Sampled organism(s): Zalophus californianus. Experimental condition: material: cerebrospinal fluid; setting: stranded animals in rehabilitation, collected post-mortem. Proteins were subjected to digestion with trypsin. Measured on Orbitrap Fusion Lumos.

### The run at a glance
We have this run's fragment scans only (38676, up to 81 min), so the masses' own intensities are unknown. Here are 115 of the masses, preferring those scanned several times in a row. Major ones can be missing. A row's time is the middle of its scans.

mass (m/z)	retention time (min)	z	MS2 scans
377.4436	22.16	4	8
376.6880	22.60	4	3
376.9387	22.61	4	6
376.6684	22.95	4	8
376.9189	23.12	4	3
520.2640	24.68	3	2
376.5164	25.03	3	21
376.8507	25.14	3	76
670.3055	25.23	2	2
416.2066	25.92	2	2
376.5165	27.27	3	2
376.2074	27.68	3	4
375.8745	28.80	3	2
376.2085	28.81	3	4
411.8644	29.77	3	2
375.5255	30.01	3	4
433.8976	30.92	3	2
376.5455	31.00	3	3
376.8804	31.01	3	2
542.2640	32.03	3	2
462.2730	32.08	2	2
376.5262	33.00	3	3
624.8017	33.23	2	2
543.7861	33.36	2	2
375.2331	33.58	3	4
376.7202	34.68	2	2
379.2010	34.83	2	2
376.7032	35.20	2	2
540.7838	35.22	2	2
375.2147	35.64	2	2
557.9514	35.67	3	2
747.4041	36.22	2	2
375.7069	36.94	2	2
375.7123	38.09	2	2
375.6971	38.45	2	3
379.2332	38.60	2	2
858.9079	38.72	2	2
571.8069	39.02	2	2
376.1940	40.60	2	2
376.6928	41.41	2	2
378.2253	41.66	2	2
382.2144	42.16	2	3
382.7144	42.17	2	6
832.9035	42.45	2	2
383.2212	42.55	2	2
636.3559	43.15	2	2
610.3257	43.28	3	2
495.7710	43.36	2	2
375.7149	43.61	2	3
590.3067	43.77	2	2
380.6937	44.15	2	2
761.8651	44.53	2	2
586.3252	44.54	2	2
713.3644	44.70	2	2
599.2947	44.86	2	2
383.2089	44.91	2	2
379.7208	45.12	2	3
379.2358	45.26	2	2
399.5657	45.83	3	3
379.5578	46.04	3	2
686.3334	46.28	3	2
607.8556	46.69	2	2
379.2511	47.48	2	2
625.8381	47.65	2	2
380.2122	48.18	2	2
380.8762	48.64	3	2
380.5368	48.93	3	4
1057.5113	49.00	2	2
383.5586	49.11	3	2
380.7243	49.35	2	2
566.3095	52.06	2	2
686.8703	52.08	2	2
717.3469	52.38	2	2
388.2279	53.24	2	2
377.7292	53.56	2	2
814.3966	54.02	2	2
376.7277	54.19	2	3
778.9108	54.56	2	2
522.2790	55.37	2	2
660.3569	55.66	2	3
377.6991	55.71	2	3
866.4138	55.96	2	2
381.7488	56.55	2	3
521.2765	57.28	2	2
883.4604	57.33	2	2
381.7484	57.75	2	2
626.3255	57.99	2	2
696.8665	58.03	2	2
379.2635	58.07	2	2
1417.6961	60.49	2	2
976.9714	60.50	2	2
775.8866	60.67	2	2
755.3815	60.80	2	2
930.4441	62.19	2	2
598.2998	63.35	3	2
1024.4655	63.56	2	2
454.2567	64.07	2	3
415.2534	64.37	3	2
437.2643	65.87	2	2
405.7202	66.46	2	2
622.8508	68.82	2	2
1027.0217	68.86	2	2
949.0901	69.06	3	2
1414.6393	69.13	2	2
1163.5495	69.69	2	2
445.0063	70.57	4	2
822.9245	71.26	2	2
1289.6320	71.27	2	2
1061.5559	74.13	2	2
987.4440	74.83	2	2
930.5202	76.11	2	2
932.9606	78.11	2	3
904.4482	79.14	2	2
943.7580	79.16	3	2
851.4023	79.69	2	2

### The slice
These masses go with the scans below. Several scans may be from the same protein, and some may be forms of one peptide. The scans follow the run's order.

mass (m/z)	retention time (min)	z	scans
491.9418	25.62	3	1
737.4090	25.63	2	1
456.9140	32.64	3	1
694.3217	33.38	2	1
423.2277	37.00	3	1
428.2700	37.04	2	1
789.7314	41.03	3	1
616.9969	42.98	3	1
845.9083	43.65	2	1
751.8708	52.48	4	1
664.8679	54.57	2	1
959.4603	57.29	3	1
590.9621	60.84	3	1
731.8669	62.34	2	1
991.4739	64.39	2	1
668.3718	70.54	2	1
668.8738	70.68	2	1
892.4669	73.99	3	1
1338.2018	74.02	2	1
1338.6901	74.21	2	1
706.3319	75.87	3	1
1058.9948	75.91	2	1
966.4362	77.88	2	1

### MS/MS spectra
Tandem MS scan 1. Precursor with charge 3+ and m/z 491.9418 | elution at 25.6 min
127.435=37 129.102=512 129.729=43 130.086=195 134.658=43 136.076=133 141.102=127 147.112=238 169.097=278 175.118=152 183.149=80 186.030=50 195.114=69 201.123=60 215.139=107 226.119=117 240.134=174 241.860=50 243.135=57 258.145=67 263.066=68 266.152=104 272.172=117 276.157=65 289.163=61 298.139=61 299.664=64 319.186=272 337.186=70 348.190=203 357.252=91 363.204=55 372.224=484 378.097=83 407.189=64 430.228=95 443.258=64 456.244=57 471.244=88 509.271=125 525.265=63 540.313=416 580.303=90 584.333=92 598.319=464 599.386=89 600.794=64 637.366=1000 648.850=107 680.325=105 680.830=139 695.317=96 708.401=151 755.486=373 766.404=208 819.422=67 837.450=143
What each peak is:
y1 +K	147.112
y3 +PQ	372.224
y4 +A	443.258
y5 +P	540.313
y6 +P	637.366
y6^2	319.186
y7 +A	708.401
b4	430.228
b6 +PA	598.319
b6^2	299.664
b7^2 +P	348.190
b8 +A	766.404
b9 +A	837.450
y1-H2O	129.102
y1-NH3	130.086
y2-NH3	258.145
b5-H2O	509.271
b6-H2O	580.303
internal-PA-CO	141.102
internal-PA	169.097
internal-PP	195.114
internal-PQ	226.119
internal-APA	240.134
internal-AEP	298.139
internal-PAPA	337.186
internal-PPAP	363.204
What it could be: {"TKAEPAPAAPPAPQK": 0.99}

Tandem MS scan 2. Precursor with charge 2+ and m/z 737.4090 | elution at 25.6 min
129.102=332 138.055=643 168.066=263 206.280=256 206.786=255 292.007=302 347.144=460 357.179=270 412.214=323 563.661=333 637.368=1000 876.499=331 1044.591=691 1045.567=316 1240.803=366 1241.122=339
What each peak is:
y6	637.368
y9 +PAA	876.499
y11 +PA	1044.591
y1-H2O	129.102
b4-H2O	412.214
What it could be: {"TKAEPAPAAPPAPQK": 0.60}

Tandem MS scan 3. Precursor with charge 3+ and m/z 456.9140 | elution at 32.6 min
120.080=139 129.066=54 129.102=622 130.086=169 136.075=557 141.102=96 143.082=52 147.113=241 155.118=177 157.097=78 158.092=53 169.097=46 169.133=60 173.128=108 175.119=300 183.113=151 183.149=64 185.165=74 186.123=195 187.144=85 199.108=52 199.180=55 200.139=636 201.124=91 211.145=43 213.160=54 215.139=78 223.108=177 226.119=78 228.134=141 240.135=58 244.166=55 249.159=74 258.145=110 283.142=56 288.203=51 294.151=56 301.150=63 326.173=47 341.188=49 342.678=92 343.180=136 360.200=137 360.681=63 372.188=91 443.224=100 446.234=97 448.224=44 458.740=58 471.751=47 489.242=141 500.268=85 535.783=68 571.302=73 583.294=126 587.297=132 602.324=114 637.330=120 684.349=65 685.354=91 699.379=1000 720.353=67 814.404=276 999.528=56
What each peak is:
y1 +R	175.119
y3 +GQ	360.200
y4 +E	489.242
y5 +L	602.324
y6 +P	699.379
y7 +D	814.404
y8^2 +K	471.751
y9 +G	999.528
y9^2	500.268
y10^2 +A	535.783
y11^2 +A	571.302
b2 +NI	228.134
y1-NH3	158.092
y6-H2O^2	341.188
a2	200.139
internal-GKD	301.150
internal-DPL	326.173
internal-AGKD	372.188
What it could be: {"NIAAGKDPLEGQR": 0.99}

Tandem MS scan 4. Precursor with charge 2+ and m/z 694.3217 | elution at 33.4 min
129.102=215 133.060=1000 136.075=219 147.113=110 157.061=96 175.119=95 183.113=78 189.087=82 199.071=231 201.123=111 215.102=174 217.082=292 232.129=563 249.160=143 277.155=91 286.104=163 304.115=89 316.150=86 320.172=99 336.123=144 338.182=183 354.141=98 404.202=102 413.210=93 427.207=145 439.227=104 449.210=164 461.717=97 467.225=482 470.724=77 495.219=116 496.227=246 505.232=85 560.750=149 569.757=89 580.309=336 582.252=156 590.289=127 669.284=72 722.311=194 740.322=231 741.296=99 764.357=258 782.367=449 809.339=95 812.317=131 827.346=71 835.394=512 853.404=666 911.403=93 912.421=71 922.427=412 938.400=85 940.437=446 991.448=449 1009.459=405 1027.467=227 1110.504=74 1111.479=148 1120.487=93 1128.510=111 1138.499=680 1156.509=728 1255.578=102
What each peak is:
y1 +N	133.060
y2 +V	232.129
b2 +IS	201.123
b3 +H	338.182
b4 +E	467.225
b5 +L	580.309
b7 +DS	782.367
b8 +A	853.404
b8^2	427.207
b9 +S	940.437
b9^2	470.724
b10 +S	1027.467
b11 +E	1156.509
b12 +V	1255.578
y2-NH3	215.102
b2-H2O	183.113
b3-H2O	320.172
b4-H2O	449.210
b7-H2O	764.357
b8-H2O	835.394
b9-H2O	922.427
b9-H2O^2	461.717
b10-H2O	1009.459
b10-H2O^2	505.232
b11-H2O	1138.499
b11-H2O^2	569.757
a4	439.227
a11	1128.510
internal-SE-CO	189.087
internal-SE-H2O	199.071
internal-SE	217.082
internal-SSE-H2O	286.104
internal-SSE	304.115
internal-LDS	316.150
internal-SHE	354.141
internal-HELD	495.219
What it could be: {"ISHELDSASSEVN": 0.99}

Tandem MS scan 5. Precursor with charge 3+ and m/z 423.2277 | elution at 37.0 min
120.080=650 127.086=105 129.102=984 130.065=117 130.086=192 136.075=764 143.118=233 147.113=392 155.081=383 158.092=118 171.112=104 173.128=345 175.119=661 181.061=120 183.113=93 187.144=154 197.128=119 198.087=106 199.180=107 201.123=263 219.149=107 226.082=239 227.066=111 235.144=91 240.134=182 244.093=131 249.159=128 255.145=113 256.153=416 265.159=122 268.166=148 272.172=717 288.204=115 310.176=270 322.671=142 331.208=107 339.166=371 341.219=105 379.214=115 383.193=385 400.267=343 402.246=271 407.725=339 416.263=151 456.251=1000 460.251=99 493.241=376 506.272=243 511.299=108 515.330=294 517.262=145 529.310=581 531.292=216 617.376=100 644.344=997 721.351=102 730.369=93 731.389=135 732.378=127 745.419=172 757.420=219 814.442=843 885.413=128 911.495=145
What each peak is:
y1 +R	175.119
y2 +P	272.172
y3 +K	400.267
y4 +E	529.310
y4^2	265.159
y5^2 +D	322.671
y6 +L	757.420
y6^2	379.214
y7 +G	814.442
y7^2	407.725
y8 +P	911.495
y8^2	456.251
b2 +QD	244.093
y1-NH3	158.092
y2-NH3	255.145
y4-H2O	511.299
y4-H2O^2	256.153
b2-H2O	226.082
b2-NH3	227.066
b3-H2O	339.166
b5-H2O	493.241
b7-H2O	721.351
internal-PG-CO	127.086
internal-GL-CO	143.118
internal-PG	155.081
internal-GL	171.112
internal-LPG	268.166
internal-DLPG	383.193
What it could be: {"QDLPGLDEKPR": 0.99}

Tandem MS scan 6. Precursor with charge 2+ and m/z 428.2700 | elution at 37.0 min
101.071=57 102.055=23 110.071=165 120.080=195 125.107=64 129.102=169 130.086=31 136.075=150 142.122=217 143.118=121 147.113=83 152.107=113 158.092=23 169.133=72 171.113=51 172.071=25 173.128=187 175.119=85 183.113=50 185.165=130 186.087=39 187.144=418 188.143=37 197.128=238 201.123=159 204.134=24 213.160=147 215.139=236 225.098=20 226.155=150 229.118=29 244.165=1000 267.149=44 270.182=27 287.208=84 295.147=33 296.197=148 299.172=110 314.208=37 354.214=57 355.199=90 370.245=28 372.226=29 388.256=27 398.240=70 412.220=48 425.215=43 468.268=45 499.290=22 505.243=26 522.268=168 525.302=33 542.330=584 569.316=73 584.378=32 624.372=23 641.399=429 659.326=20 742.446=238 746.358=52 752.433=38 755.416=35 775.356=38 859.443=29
What each peak is:
y1 +K	147.113
y5	542.330
y6 +V	641.399
y7 +T	742.446
b2 +LT	215.139
b3 +V	314.208
b5 +NA	499.290
y1-H2O	129.102
y1-NH3	130.086
y5-NH3	525.302
y6-NH3	624.372
b2-H2O	197.128
b3-H2O	296.197
a2	187.144
What it could be: {"LTVNAPIK": 0.75, "LTVNAIPK": 0.25}
Probably co-isolated: GIVEESVTGVHR, 3+, precursor 428.23. Ions: b2 171.113, y1 175.119, b3 270.182, y4 468.268, y5 569.316, y7 755.416

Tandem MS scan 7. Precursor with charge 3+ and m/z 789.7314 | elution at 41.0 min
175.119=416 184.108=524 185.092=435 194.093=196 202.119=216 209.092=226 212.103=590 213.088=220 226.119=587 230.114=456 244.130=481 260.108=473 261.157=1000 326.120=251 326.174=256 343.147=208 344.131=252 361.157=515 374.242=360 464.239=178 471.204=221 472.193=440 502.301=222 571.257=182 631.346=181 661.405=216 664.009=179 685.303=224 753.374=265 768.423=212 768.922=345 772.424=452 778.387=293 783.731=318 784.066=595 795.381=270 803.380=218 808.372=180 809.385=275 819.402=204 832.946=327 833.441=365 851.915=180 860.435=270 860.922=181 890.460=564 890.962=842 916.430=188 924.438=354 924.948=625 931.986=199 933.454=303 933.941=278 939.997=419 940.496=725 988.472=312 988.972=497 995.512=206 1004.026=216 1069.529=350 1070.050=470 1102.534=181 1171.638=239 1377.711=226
What each peak is:
y2 +NK	261.157
y3 +L	374.242
y4 +Q	502.301
y5 +E	631.346
y10	1171.638
y13^2 +HAR	768.423
y14^2 +E	832.946
y15^2 +D	890.460
y16^2 +V	939.997
y17^2 +Q	1004.026
b2 +QT	230.114
b3 +M	361.157
b16^2	933.454
y2-NH3	244.130
y17-NH3^2	995.512
b2-H2O	212.103
b2-NH3	213.088
b3-H2O	343.147
b3-NH3	344.131
b4-H2O	471.204
b4-NH3	472.193
b5-NH3	571.257
b6-H2O	685.303
b14-H2O^2	803.380
b16-H2O^2	924.438
b16-NH3^2	924.948
b17-H2O^2	988.472
b17-NH3^2	988.972
b19-NH3^2	1102.534
a2	202.119
parent-H2O^3	783.731
parent-NH3^3	784.066
internal-PQ	226.119
internal-MQ	260.108
y13^2 iso1	768.922
y14^2 iso1	833.441
y15^2 iso1	890.962
y16^2 iso1	940.496
What it could be: {"QTMQVDEHARPQTTLEQLNK": 0.99}

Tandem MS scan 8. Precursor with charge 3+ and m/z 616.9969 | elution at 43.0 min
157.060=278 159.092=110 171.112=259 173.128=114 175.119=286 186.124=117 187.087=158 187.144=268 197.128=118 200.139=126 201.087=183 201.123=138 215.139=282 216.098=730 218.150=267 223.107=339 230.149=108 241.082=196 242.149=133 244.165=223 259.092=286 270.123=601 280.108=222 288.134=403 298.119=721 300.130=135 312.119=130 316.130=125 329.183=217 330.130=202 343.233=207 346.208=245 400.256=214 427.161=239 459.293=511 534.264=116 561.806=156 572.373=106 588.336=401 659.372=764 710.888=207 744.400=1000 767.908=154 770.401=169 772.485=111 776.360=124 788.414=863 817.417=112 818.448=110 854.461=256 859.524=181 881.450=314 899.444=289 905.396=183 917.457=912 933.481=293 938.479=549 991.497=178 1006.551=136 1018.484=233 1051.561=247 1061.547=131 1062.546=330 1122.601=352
What each peak is:
y1 +R	175.119
y6	534.264
y8 +PL	744.400
y10 +GH	938.479
y11 +L	1051.561
y12 +A	1122.601
y12^2	561.806
y16^2	710.888
y17^2 +N	767.908
b2 +TN	216.098
internal-GAI	242.149
internal-NGGA	300.130
What it could be: {"TNVNGGAIALGHPLGGSGTR": 0.99}
Probably co-isolated: EWEEAELQAK, 2+, precursor 616.79. Ions: y2 218.150, b2 316.130, y3 346.208, y4 459.293, y5 588.336, y6 659.372, y7 788.414, y8 917.457

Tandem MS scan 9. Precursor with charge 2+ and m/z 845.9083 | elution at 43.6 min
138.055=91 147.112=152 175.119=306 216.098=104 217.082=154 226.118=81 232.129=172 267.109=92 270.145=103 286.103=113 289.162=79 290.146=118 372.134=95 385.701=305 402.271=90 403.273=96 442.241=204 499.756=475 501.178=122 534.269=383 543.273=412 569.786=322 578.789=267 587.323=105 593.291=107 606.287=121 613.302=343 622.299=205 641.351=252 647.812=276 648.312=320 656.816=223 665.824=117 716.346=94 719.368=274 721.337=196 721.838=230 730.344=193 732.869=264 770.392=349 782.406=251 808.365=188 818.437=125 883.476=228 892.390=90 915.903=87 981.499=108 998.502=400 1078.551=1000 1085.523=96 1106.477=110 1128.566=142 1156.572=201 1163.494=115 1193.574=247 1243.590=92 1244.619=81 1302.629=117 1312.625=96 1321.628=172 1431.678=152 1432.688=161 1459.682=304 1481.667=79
Relative to scan 4, this peptide measures about 303.17 Da heavier. The peaks in common include scan 4's y2. Moved by the same mass: that scan's b3 to 641.351 (b5 here), b4 to 770.392 (b6 here), b5 to 883.476 (b7 here), b7 to 1085.523 (b9 here), b8 to 1156.572 (b10 here).
What each peak is:
y2 +VN	232.129
b5	641.351
b6 +E	770.392
b7 +L	883.476
b7^2	442.241
b8 +D	998.502
b8^2	499.756
b9 +S	1085.523
b9^2	543.273
b10 +A	1156.572
b10^2	578.789
b11 +S	1243.590
b11^2	622.299
b12^2 +S	665.824
b13 +E	1459.682
b13^2	730.344
b9-H2O^2	534.269
b10-H2O^2	569.786
b11-H2O^2	613.302
b12-H2O	1312.625
b12-H2O^2	656.816
b13-H2O^2	721.337
b13-NH3^2	721.838
a13	1431.678
internal-SE	217.082
internal-HE	267.109
a13 iso1	1432.688
What it could be: {"FRISHELDSASSEVN": 0.99}
Probably co-isolated: NPC[Carbamidomethyl]QDPYVLTSENR, 2+, precursor 846.89. Ions: y1 175.119, y2 289.162, b3 372.134, y5 606.287, y6 719.368, y7 818.437, y8 981.499, y9 1078.551, y10 1193.574, y11 1321.628, y12 1481.667

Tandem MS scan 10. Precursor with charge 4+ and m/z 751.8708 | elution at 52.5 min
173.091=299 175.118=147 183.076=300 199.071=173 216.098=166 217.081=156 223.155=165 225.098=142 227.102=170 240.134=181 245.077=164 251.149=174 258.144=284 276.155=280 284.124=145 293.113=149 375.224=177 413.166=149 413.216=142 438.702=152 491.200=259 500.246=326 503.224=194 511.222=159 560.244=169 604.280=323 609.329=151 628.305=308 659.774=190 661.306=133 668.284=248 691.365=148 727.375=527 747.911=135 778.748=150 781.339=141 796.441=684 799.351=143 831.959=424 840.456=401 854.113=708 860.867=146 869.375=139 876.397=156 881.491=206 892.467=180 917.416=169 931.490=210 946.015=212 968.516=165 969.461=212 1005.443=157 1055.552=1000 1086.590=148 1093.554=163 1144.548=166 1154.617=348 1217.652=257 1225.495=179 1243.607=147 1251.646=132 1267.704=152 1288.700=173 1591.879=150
What each peak is:
y2 +EK	276.155
y3 +H	413.216
y4 +S	500.246
y5 +Q	628.305
y6 +V	727.375
y7 +I	840.456
y8 +Q	968.516
y9 +S	1055.552
y10 +V	1154.617
y11 +L	1267.704
b2 +HS	225.098
b4 +HE	491.200
b5 +I	604.280
b6 +G	661.306
b8 +SQ	876.397
b8^2	438.702
b9 +E	1005.443
b9^2	503.224
b10^2 +N	560.244
b12^2 +SE	668.284
b16^2	869.375
y2-H2O	258.144
b12-NH3^2	659.774
internal-SE-H2O	199.071
internal-SQ	216.098
internal-SE	217.081
What it could be: {"HSHEIGSQENSEVSSELVSQIVQSHEK": 0.90}

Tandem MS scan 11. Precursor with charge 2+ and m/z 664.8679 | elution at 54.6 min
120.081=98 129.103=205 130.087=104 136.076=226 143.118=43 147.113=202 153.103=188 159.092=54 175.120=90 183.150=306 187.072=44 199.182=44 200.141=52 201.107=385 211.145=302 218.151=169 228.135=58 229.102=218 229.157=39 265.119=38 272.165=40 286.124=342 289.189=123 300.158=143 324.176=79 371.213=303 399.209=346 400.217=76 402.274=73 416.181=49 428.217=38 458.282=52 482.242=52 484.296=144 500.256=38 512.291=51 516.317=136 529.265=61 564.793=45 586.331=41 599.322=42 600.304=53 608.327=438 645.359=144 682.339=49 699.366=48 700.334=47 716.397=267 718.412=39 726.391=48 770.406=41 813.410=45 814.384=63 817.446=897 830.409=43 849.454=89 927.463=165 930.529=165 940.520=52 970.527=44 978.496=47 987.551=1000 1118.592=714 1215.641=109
What each peak is:
y1 +K	147.113
y2 +A	218.151
y3 +A	289.189
y4 +L	402.274
y5 +N	516.317
y6 +E	645.359
y7 +A	716.397
y8 +T	817.446
y9 +I	930.529
y10 +G	987.551
y11 +M	1118.592
y12 +P	1215.641
y12^2	608.327
b2 +LP	211.145
b4 +MG	399.209
b5 +I	512.291
b9	927.463
y1-H2O	129.103
y1-NH3	130.087
y2-H2O	200.141
y3-NH3	272.165
y7-NH3	699.366
y8-H2O^2	400.217
y10-NH3	970.527
y12-H2O^2	599.322
b3-H2O	324.176
a2	183.150
a4	371.213
a5	484.296
internal-PM-CO	201.107
internal-NL	228.135
internal-PM	229.102
internal-PMG	286.124
internal-TAEN	416.181
internal-AENL	428.217
internal-PMGIT	500.256
What it could be: {"LPMGITAENLAAK": 0.99}

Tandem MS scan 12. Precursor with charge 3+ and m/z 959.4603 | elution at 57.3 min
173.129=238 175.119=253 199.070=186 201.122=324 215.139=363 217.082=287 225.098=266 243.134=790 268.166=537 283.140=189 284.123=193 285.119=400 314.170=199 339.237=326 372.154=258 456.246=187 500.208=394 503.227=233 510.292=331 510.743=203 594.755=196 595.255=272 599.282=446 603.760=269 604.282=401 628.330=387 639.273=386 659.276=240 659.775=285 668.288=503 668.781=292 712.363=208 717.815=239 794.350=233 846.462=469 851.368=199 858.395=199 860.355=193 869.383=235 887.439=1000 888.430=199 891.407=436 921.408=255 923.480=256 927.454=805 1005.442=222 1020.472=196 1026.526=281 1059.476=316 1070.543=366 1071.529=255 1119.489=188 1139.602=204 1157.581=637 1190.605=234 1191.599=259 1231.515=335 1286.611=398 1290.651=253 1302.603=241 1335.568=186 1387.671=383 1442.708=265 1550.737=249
Compared with scan 10, this peptide measures about 128.10 Da lighter. Recurring here: scan 10's b2, b5, b9, b9^2, b12^2 and b16^2. Shifted by that mass: that scan's y3 to 285.119 (y2 here), y4 to 372.154 (y3 here), y5 to 500.208 (y4 here), y6 to 599.282 (y5 here), y7 to 712.363 (y6 here).
What each peak is:
y2 +HE	285.119
y3 +S	372.154
y4 +Q	500.208
y5 +V	599.282
y6 +I	712.363
y8 +SQ	927.454
y9 +V	1026.526
y10 +L	1139.602
y13 +SSE	1442.708
b2 +HS	225.098
b5 +HEI	604.282
b9	1005.442
b9^2	503.227
b10 +N	1119.489
b11^2 +S	603.760
b12 +E	1335.568
b12^2	668.288
b13^2 +V	717.815
b16^2 +SSE	869.383
b8-H2O	858.395
b11-H2O^2	594.755
b11-NH3^2	595.255
b12-H2O^2	659.276
b12-NH3^2	659.775
b16-H2O^2	860.355
What it could be: {"HSHEIGSQENSEVSSELVSQIVQSHE": 0.90}

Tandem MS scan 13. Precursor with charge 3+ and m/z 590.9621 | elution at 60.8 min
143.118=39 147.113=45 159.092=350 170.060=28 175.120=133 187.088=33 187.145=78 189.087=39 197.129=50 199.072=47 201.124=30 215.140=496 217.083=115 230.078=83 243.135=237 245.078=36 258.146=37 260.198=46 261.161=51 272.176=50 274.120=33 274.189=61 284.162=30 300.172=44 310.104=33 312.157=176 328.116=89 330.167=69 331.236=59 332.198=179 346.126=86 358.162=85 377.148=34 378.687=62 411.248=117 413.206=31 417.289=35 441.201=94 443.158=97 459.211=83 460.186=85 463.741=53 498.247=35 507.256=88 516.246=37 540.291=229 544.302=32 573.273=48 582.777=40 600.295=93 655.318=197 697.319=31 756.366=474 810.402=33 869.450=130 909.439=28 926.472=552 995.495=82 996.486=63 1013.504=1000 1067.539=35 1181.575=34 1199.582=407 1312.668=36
What each peak is:
y1 +R	175.120
y2 +V	274.189
y3 +H	411.248
y4 +E	540.291
y5 +D	655.318
y6 +T	756.366
y6^2	378.687
y7 +L	869.450
y8 +G	926.472
y8^2	463.741
y9 +S	1013.504
y9^2	507.256
y10 +W	1199.582
y10^2	600.295
y11 +L	1312.668
b2 +LE	243.135
b3 +D	358.162
b4 +T	459.211
y8-NH3	909.439
y9-H2O	995.495
y9-NH3	996.486
y9-H2O^2	498.247
y10-H2O	1181.575
b4-H2O	441.201
a2	215.140
a3	330.167
internal-DT-CO	189.087
internal-DT-H2O	199.072
internal-DT	217.083
internal-ED	245.078
internal-SGL	258.146
internal-LW-CO	272.176
internal-WS	274.120
internal-LW	300.172
internal-EDT-H2O	328.116
internal-EDT	346.126
internal-DTLW	516.246
Imm-W	159.092
What it could be: {"LEDTLWSGLTDEHVR": 0.99}

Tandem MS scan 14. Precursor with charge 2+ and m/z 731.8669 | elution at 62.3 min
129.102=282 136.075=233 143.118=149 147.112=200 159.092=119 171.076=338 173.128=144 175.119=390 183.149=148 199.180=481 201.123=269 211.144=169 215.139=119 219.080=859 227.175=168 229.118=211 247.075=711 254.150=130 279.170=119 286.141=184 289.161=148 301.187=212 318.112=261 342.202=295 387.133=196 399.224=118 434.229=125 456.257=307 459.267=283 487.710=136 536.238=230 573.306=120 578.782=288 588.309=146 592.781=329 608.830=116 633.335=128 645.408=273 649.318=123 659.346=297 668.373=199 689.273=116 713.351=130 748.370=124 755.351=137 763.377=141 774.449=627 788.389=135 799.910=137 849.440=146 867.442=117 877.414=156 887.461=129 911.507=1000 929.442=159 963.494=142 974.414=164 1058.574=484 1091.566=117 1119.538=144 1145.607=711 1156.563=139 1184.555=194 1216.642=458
What each peak is:
y2 +IF	279.170
y5 +RPI	645.408
y6 +E	774.449
y7 +H	911.507
y7^2	456.257
y8 +F	1058.574
y9 +S	1145.607
y9^2	573.306
y10 +A	1216.642
y10^2	608.830
b2 +DM	247.075
b3 +A	318.112
b6 +SFH	689.273
b8 +ER	974.414
b8^2	487.710
b9^2 +P	536.238
b10 +I	1184.555
b10^2	592.781
b11^2 +I	649.318
b4-H2O	387.133
a2	219.080
a10	1156.563
internal-PI-CO	183.149
internal-II-CO	199.180
internal-PI	211.144
internal-II	227.175
What it could be: {"DMASFHERPIIF": 0.99}

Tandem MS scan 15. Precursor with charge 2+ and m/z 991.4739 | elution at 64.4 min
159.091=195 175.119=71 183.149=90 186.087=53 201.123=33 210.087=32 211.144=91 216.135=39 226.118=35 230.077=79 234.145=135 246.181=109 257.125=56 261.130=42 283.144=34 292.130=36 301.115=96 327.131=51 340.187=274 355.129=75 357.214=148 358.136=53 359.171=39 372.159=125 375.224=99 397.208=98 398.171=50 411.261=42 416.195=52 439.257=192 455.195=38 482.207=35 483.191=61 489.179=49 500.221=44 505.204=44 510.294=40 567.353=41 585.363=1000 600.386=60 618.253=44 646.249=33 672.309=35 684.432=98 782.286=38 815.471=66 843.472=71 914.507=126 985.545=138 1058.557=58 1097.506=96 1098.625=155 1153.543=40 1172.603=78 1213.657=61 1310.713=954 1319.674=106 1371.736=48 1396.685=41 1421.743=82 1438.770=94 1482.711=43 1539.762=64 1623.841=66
What each peak is:
y2 +VK	246.181
y3 +E	375.224
y5 +PI	585.363
y6 +V	684.432
y7 +M	815.471
y9 +NE	1058.557
y10 +N	1172.603
y11 +F	1319.674
y13 +GY	1539.762
b3 +AAN	257.125
y3-H2O	357.214
y5-H2O	567.353
b4-NH3	355.129
b7-NH3	646.249
internal-AGY	292.130
internal-AND	301.115
internal-PIE	340.187
internal-NNE	358.136
internal-VPIE	439.257
internal-GYFN	482.207
internal-NNEM	489.179
internal-FNNE	505.204
What it could be: {"AANDAGYFNNEMVPIEVK": 0.99}

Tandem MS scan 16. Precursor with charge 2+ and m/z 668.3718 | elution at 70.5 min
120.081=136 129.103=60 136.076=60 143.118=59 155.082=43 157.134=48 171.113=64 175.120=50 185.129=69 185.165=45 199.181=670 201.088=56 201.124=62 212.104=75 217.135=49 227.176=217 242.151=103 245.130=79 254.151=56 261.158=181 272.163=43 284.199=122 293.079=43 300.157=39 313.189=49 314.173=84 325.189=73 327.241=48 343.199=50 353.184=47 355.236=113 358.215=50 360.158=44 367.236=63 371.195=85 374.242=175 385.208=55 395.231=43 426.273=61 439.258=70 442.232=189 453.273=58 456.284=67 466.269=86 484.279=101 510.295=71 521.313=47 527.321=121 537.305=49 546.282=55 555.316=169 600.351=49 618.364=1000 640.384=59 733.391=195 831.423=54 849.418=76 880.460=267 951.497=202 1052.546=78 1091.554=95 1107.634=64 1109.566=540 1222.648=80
What each peak is:
y3 +GGK	261.158
y4 +L	374.242
y5 +F	521.313
y6 +P	618.364
y7 +D	733.391
y8 +F	880.460
y9 +A	951.497
y10 +T	1052.546
y11 +G	1109.566
y12 +L	1222.648
b2 +IL	227.176
b3 +G	284.199
b5 +TA	456.284
y1-H2O	129.103
y11-H2O	1091.554
y11-H2O^2	546.282
b4-H2O	367.236
a2	199.181
internal-LG-CO	143.118
internal-LG	171.113
internal-PF-CO	217.135
internal-PF	245.130
internal-LGT-H2O	254.151
internal-LGT	272.163
internal-LGTA	343.199
internal-PFL	358.215
internal-FDP	360.158
Imm-F	120.081
What it could be: {"ILGTAFDPFLGGK": 0.99}

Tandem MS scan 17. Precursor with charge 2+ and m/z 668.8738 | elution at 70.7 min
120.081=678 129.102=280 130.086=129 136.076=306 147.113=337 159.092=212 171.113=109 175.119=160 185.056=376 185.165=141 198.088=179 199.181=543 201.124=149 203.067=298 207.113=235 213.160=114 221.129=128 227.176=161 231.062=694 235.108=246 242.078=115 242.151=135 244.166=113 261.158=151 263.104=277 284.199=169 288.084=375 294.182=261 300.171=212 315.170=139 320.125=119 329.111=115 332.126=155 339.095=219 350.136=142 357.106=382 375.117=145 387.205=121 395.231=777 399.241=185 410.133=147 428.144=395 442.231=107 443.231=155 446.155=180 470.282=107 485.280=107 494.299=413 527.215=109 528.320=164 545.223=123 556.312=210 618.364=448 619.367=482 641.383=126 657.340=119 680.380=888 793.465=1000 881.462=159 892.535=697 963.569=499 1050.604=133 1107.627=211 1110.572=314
What each peak is:
y1 +K	147.113
y3 +GG	261.158
y6 +PFL	618.364
b2 +IL	227.176
b3 +G	284.199
y1-H2O	129.102
y1-NH3	130.086
a2	199.181
Imm-F	120.081
y6 iso1	619.367
What it could be: {"ILGTAFDPFLGGK at M+1": 0.65, "GIPEFWLTVFK": 0.15}

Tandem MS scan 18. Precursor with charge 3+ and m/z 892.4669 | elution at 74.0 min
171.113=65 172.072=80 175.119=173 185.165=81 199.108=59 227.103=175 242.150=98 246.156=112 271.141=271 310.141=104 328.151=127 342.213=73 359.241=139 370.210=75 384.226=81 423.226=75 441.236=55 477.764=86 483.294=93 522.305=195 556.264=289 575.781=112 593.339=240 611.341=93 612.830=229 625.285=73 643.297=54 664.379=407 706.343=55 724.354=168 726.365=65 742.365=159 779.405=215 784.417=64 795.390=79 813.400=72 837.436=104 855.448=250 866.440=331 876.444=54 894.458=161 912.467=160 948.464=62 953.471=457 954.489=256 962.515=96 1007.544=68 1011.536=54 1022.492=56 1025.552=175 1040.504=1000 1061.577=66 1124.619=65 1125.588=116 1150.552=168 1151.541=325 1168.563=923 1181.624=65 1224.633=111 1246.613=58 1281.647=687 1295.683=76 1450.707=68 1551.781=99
What each peak is:
y1 +R	175.119
y2 +A	246.156
y3 +L	359.241
y4 +Y	522.305
y5 +A	593.339
y6 +A	664.379
y7 +D	779.405
y8 +S	866.440
y9 +S	953.471
y10 +S	1040.504
y11 +Q	1168.563
y12 +I	1281.647
y15 +GNV	1551.781
b2 +VA	171.113
b6	611.341
b7 +D	726.365
b8 +S	813.400
b9 +V	912.467
b10 +I	1025.552
b11 +V	1124.619
b13 +GN	1295.683
y3-NH3	342.213
y10-H2O	1022.492
y11-H2O	1150.552
y11-NH3	1151.541
y11-H2O^2	575.781
b8-H2O	795.390
b9-H2O	894.458
b10-H2O	1007.544
internal-GN	172.072
internal-PE-CO	199.108
internal-PE	227.103
internal-IQ	242.150
internal-VGN	271.141
internal-PET-H2O	310.141
internal-PET	328.151
internal-VGNV	370.210
internal-IVGN	384.226
internal-PETI	441.236
internal-PETID	556.264
internal-PETIDS	643.297
What it could be: {"VAPETIDSVIVGNVIQSSSDAAYLAR": 0.99}

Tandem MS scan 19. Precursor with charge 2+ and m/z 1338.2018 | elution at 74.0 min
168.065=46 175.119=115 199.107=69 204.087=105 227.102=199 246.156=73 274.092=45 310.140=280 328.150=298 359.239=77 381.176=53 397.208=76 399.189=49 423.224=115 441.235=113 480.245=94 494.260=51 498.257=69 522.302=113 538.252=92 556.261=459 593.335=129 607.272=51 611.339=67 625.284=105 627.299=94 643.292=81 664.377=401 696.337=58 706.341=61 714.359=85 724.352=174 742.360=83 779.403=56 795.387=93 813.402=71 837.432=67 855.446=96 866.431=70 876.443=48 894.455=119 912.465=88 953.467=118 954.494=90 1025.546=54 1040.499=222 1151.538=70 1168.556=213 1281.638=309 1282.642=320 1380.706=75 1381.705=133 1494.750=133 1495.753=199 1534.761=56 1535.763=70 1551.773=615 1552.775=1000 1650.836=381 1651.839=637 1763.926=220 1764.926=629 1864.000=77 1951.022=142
Same neutral mass as scan 18, in a different charge state and at about the same time. Shared peaks include that scan's y6, y7, y8, y9, y10, y11, y12 and y15.
What each peak is:
y1 +R	175.119
y2 +A	246.156
y3 +L	359.239
y4 +Y	522.302
y5 +A	593.335
y6 +A	664.377
y7 +D	779.403
y8 +S	866.431
y9 +S	953.467
y10 +S	1040.499
y11 +Q	1168.556
y12 +I	1281.638
y13 +V	1380.706
y14 +N	1494.750
y15 +G	1551.773
y16 +V	1650.836
y17 +I	1763.926
b4	397.208
b5 +T	498.257
b6 +I	611.339
b8 +DS	813.402
b9 +V	912.465
b10 +I	1025.546
y11-NH3	1151.538
y15-NH3	1534.761
b5-H2O	480.245
b8-H2O	795.387
b9-H2O	894.455
internal-PET-H2O	310.140
internal-PET	328.150
internal-APET	399.189
internal-PETI	441.235
internal-PETID	556.261
internal-PETIDS	643.292
y12 iso1	1282.642
y14 iso1	1495.753
y15-NH3 iso1	1535.763
y15 iso1	1552.775
y16 iso1	1651.839
What it could be: {"VAPETIDSVIVGNVIQSSSDAAYLAR": 0.99}

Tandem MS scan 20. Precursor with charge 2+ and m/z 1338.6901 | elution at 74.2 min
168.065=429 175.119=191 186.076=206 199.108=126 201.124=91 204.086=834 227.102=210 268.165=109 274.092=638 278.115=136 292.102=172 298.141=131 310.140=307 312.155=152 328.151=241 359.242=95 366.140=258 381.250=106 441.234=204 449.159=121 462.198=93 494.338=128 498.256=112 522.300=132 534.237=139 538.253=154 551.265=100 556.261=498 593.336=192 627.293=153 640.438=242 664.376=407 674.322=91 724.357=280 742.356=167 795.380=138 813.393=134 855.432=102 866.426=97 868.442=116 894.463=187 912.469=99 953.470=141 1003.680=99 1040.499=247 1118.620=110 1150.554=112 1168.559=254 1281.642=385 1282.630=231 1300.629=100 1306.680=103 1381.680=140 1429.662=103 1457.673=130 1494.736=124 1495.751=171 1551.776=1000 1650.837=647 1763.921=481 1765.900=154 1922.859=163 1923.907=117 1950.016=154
What each peak is:
y1 +R	175.119
y3 +LA	359.242
y4 +Y	522.300
y5 +A	593.336
y6 +A	664.376
y8 +SD	866.426
y9 +S	953.470
y10 +S	1040.499
y11 +Q	1168.559
y12 +I	1281.642
y14 +NV	1494.736
y15 +G	1551.776
y16 +V	1650.837
y17 +I	1763.921
y19 +SV	1950.016
b3 +VAP	268.165
b5 +ET	498.256
b8 +IDS	813.393
b9 +V	912.469
y11-H2O	1150.554
b8-H2O	795.380
b9-H2O	894.463
internal-APE	298.141
internal-PET-H2O	310.140
internal-PET	328.151
internal-PETI	441.234
internal-PETID	556.261
y14 iso1	1495.751
What it could be: {"VAPETIDSVIVGNVIQSSSDAAYLAR at M+1": 0.90}

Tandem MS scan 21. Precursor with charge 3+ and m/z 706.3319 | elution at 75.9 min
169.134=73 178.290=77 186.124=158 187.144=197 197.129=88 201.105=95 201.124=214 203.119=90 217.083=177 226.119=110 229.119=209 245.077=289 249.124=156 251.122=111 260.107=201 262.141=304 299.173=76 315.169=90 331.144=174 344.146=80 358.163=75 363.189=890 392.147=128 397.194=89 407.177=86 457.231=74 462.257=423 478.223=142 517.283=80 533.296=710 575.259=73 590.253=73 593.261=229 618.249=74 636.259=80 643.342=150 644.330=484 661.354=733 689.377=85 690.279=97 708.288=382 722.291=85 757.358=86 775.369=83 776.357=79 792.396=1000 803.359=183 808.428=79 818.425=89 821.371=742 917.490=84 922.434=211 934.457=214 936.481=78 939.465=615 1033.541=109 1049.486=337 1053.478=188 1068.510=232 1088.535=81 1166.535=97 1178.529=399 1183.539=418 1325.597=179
What each peak is:
y2 +DK	262.141
y3 +T	363.189
y4 +V	462.257
y5 +A	533.296
y6 +Q	661.354
y7 +M	792.396
y8 +F	939.465
y9 +E	1068.510
y10 +D	1183.539
b2 +GK	186.124
b3 +E	315.169
b5 +YD	593.261
b6 +D	708.288
b7 +L	821.371
b8 +L	934.457
b9 +D	1049.486
b10 +E	1178.529
b11 +F	1325.597
y6-H2O	643.342
y6-NH3	644.330
y7-NH3	775.369
y8-NH3	922.434
b6-H2O	690.279
b7-H2O	803.359
internal-VT	201.124
internal-TD	217.083
internal-DL	229.119
internal-DE	245.077
internal-MQ	260.107
internal-QAV	299.173
internal-MQA	331.144
internal-DDL	344.146
internal-LDE	358.163
internal-DEF	392.147
internal-FMQ	407.177
internal-DDLL	457.231
What it could be: {"GKEYDDLLDEFMQAVTDK": 0.99}

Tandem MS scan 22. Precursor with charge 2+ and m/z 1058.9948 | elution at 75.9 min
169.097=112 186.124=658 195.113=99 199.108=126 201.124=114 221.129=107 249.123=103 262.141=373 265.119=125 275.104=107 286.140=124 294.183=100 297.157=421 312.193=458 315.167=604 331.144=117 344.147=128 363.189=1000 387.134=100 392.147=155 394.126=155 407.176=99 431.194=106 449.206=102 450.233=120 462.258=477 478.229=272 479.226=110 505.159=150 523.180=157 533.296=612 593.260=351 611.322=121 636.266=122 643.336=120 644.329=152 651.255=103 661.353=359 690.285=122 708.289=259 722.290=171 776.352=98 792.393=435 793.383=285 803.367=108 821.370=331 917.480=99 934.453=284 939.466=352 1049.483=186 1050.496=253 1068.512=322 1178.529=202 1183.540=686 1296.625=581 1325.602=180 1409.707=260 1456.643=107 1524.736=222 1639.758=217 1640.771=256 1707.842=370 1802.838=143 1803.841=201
The same neutral mass as scan 21, in a different charge state and at about the same time. The peaks in common include scan 21's y3, y4, y5, y6, y7, y8, y9 and y10.
What each peak is:
y2 +DK	262.141
y3 +T	363.189
y4 +V	462.258
y5 +A	533.296
y6 +Q	661.353
y7 +M	792.393
y8 +F	939.466
y9 +E	1068.512
y10 +D	1183.540
y11 +L	1296.625
y12 +L	1409.707
y13 +D	1524.736
y14 +D	1639.758
y15 +Y	1802.838
b2 +GK	186.124
b3 +E	315.167
b4 +Y	478.229
b5 +D	593.260
b6 +D	708.289
b7 +L	821.370
b8 +L	934.453
b9 +D	1049.483
b10 +E	1178.529
b11 +F	1325.602
b12 +M	1456.643
y6-H2O	643.336
y6-NH3	644.329
b2-NH3	169.097
b3-H2O	297.157
b6-H2O	690.285
b7-H2O	803.367
parent-NH3^2	1050.496
internal-VT	201.124
internal-MQA	331.144
internal-DDL	344.147
internal-DEF	392.147
internal-YDD	394.126
internal-FMQ	407.176
y14 iso1	1640.771
y15 iso1	1803.841
What it could be: {"GKEYDDLLDEFMQAVTDK": 0.99}

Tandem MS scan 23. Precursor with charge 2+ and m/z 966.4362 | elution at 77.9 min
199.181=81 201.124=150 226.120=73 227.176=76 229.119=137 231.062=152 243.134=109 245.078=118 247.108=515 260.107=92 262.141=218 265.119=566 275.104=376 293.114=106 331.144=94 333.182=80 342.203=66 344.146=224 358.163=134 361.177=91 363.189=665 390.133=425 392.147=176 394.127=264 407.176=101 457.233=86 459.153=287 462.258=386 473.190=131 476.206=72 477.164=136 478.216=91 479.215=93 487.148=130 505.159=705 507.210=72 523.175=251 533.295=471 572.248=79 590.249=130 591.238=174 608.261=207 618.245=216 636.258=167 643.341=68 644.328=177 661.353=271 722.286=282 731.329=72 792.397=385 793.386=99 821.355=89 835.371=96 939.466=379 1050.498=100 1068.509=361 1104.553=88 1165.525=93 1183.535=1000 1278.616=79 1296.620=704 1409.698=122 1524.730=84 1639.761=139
Relative to scan 21, this peptide measures about 185.12 Da lighter. Recurring here: that scan's y3, y4, y5, y6, y7, y8, y9 and y10. Shifted by that mass: that scan's b6 to 523.175 (b4 here), b7 to 636.258 (b5 here).
What each peak is:
y2 +DK	262.141
y3 +T	363.189
y4 +V	462.258
y5 +A	533.295
y6 +Q	661.353
y7 +M	792.397
y8 +F	939.466
y9 +E	1068.509
y10 +D	1183.535
y11 +L	1296.620
y12 +L	1409.698
y13 +D	1524.730
y14 +D	1639.761
b2 +EY	293.114
b4 +DD	523.175
b5 +L	636.258
y6-H2O	643.341
y6-NH3	644.328
y9-H2O	1050.498
y10-H2O	1165.525
y11-H2O	1278.616
b2-H2O	275.104
b3-H2O	390.133
b4-H2O	505.159
b5-H2O	618.245
b6-H2O	731.329
a2	265.119
a5	608.261
internal-LL-CO	199.181
internal-VT	201.124
internal-LL	227.176
internal-DL	229.119
internal-DD	231.062
internal-DE	245.078
internal-MQ	260.107
internal-MQA	331.144
internal-DLL	342.203
internal-DDL	344.146
internal-LDE	358.163
internal-DEF	392.147
internal-YDD	394.127
internal-FMQ	407.176
internal-DDLL	457.233
internal-FMQA	478.216
internal-YDDL	507.210
What it could be: {"EYDDLLDEFMQAVTDK": 0.99}

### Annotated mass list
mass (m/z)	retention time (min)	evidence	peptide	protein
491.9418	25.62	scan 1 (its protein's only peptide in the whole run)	TKAEPAPAAPPAPQK	MYL6B (rests on one peptide)
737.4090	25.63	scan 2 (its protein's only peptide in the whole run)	TKAEPAPAAPPAPQK (uncertain)	MYL6B, if the peptide is right (rests on one peptide)
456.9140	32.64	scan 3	NIAAGKDPLEGQR	peptidylprolyl isomerase (A0A6J2C000)
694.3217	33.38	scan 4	ISHELDSASSEVN	SPP1
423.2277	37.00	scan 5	QDLPGLDEKPR	HSPH1
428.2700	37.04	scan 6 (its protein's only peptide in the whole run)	LTVNAPIK (uncertain)	A-kinase anchor protein SPHKAP isoform X1 (A0A6J2CQN3), if the peptide is right (rests on one peptide)
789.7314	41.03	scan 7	QTMQVDEHARPQTTLEQLNK	ACAA2
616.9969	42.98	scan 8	TNVNGGAIALGHPLGGSGTR	ACAA2
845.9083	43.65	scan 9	FRISHELDSASSEVN	SPP1
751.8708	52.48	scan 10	HSHEIGSQENSEVSSELVSQIVQSHEK	SPP1
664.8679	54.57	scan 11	LPMGITAENLAAK	ACAA2
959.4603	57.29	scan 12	HSHEIGSQENSEVSSELVSQIVQSHE	SPP1
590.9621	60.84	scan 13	LEDTLWSGLTDEHVR	ACAA2
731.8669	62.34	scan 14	DMASFHERPIIF	ME3
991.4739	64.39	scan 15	AANDAGYFNNEMVPIEVK	ACAA2
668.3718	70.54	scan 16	ILGTAFDPFLGGK	HSPH1
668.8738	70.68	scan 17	ILGTAFDPFLGGK at M+1 (uncertain)	HSPH1, if the peptide is right
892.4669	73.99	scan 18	VAPETIDSVIVGNVIQSSSDAAYLAR	ACAA2
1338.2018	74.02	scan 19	VAPETIDSVIVGNVIQSSSDAAYLAR	ACAA2
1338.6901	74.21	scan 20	VAPETIDSVIVGNVIQSSSDAAYLAR at M+1	ACAA2
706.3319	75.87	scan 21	GKEYDDLLDEFMQAVTDK	ME3
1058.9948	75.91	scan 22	GKEYDDLLDEFMQAVTDK	ME3
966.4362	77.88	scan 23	EYDDLLDEFMQAVTDK	ME3

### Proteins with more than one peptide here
- Scans 4, 9, 10 and 12: 4 peptides of Osteopontin isoform X2 (SPP1, A0A6J2DJ93). These scans cover residues 215-241 and 258-272 of its 272 residues.
- Scans 5 and 16: 2 peptides of Heat shock protein 105 kDa (HSPH1, A0A6J2CU17). These scans cover residues 186-196 and 222-234 of its 859 residues. Scan 17 may belong here too.
- Scans 7, 8, 11, 13, 15, 18, 19 and 20: 6 peptides of 3-ketoacyl-CoA thiolase, mitochondrial (ACAA2, A0A6J2BLK4). These scans cover residues 46-71, 144-171, 192-209, 215-234 and 341-360 of its 397 residues.
- Scans 14, 21, 22 and 23: 3 peptides of Malic enzyme (ME3, A0A6J2BW25). These scans cover residues 253-270 and 428-439 of its 604 residues.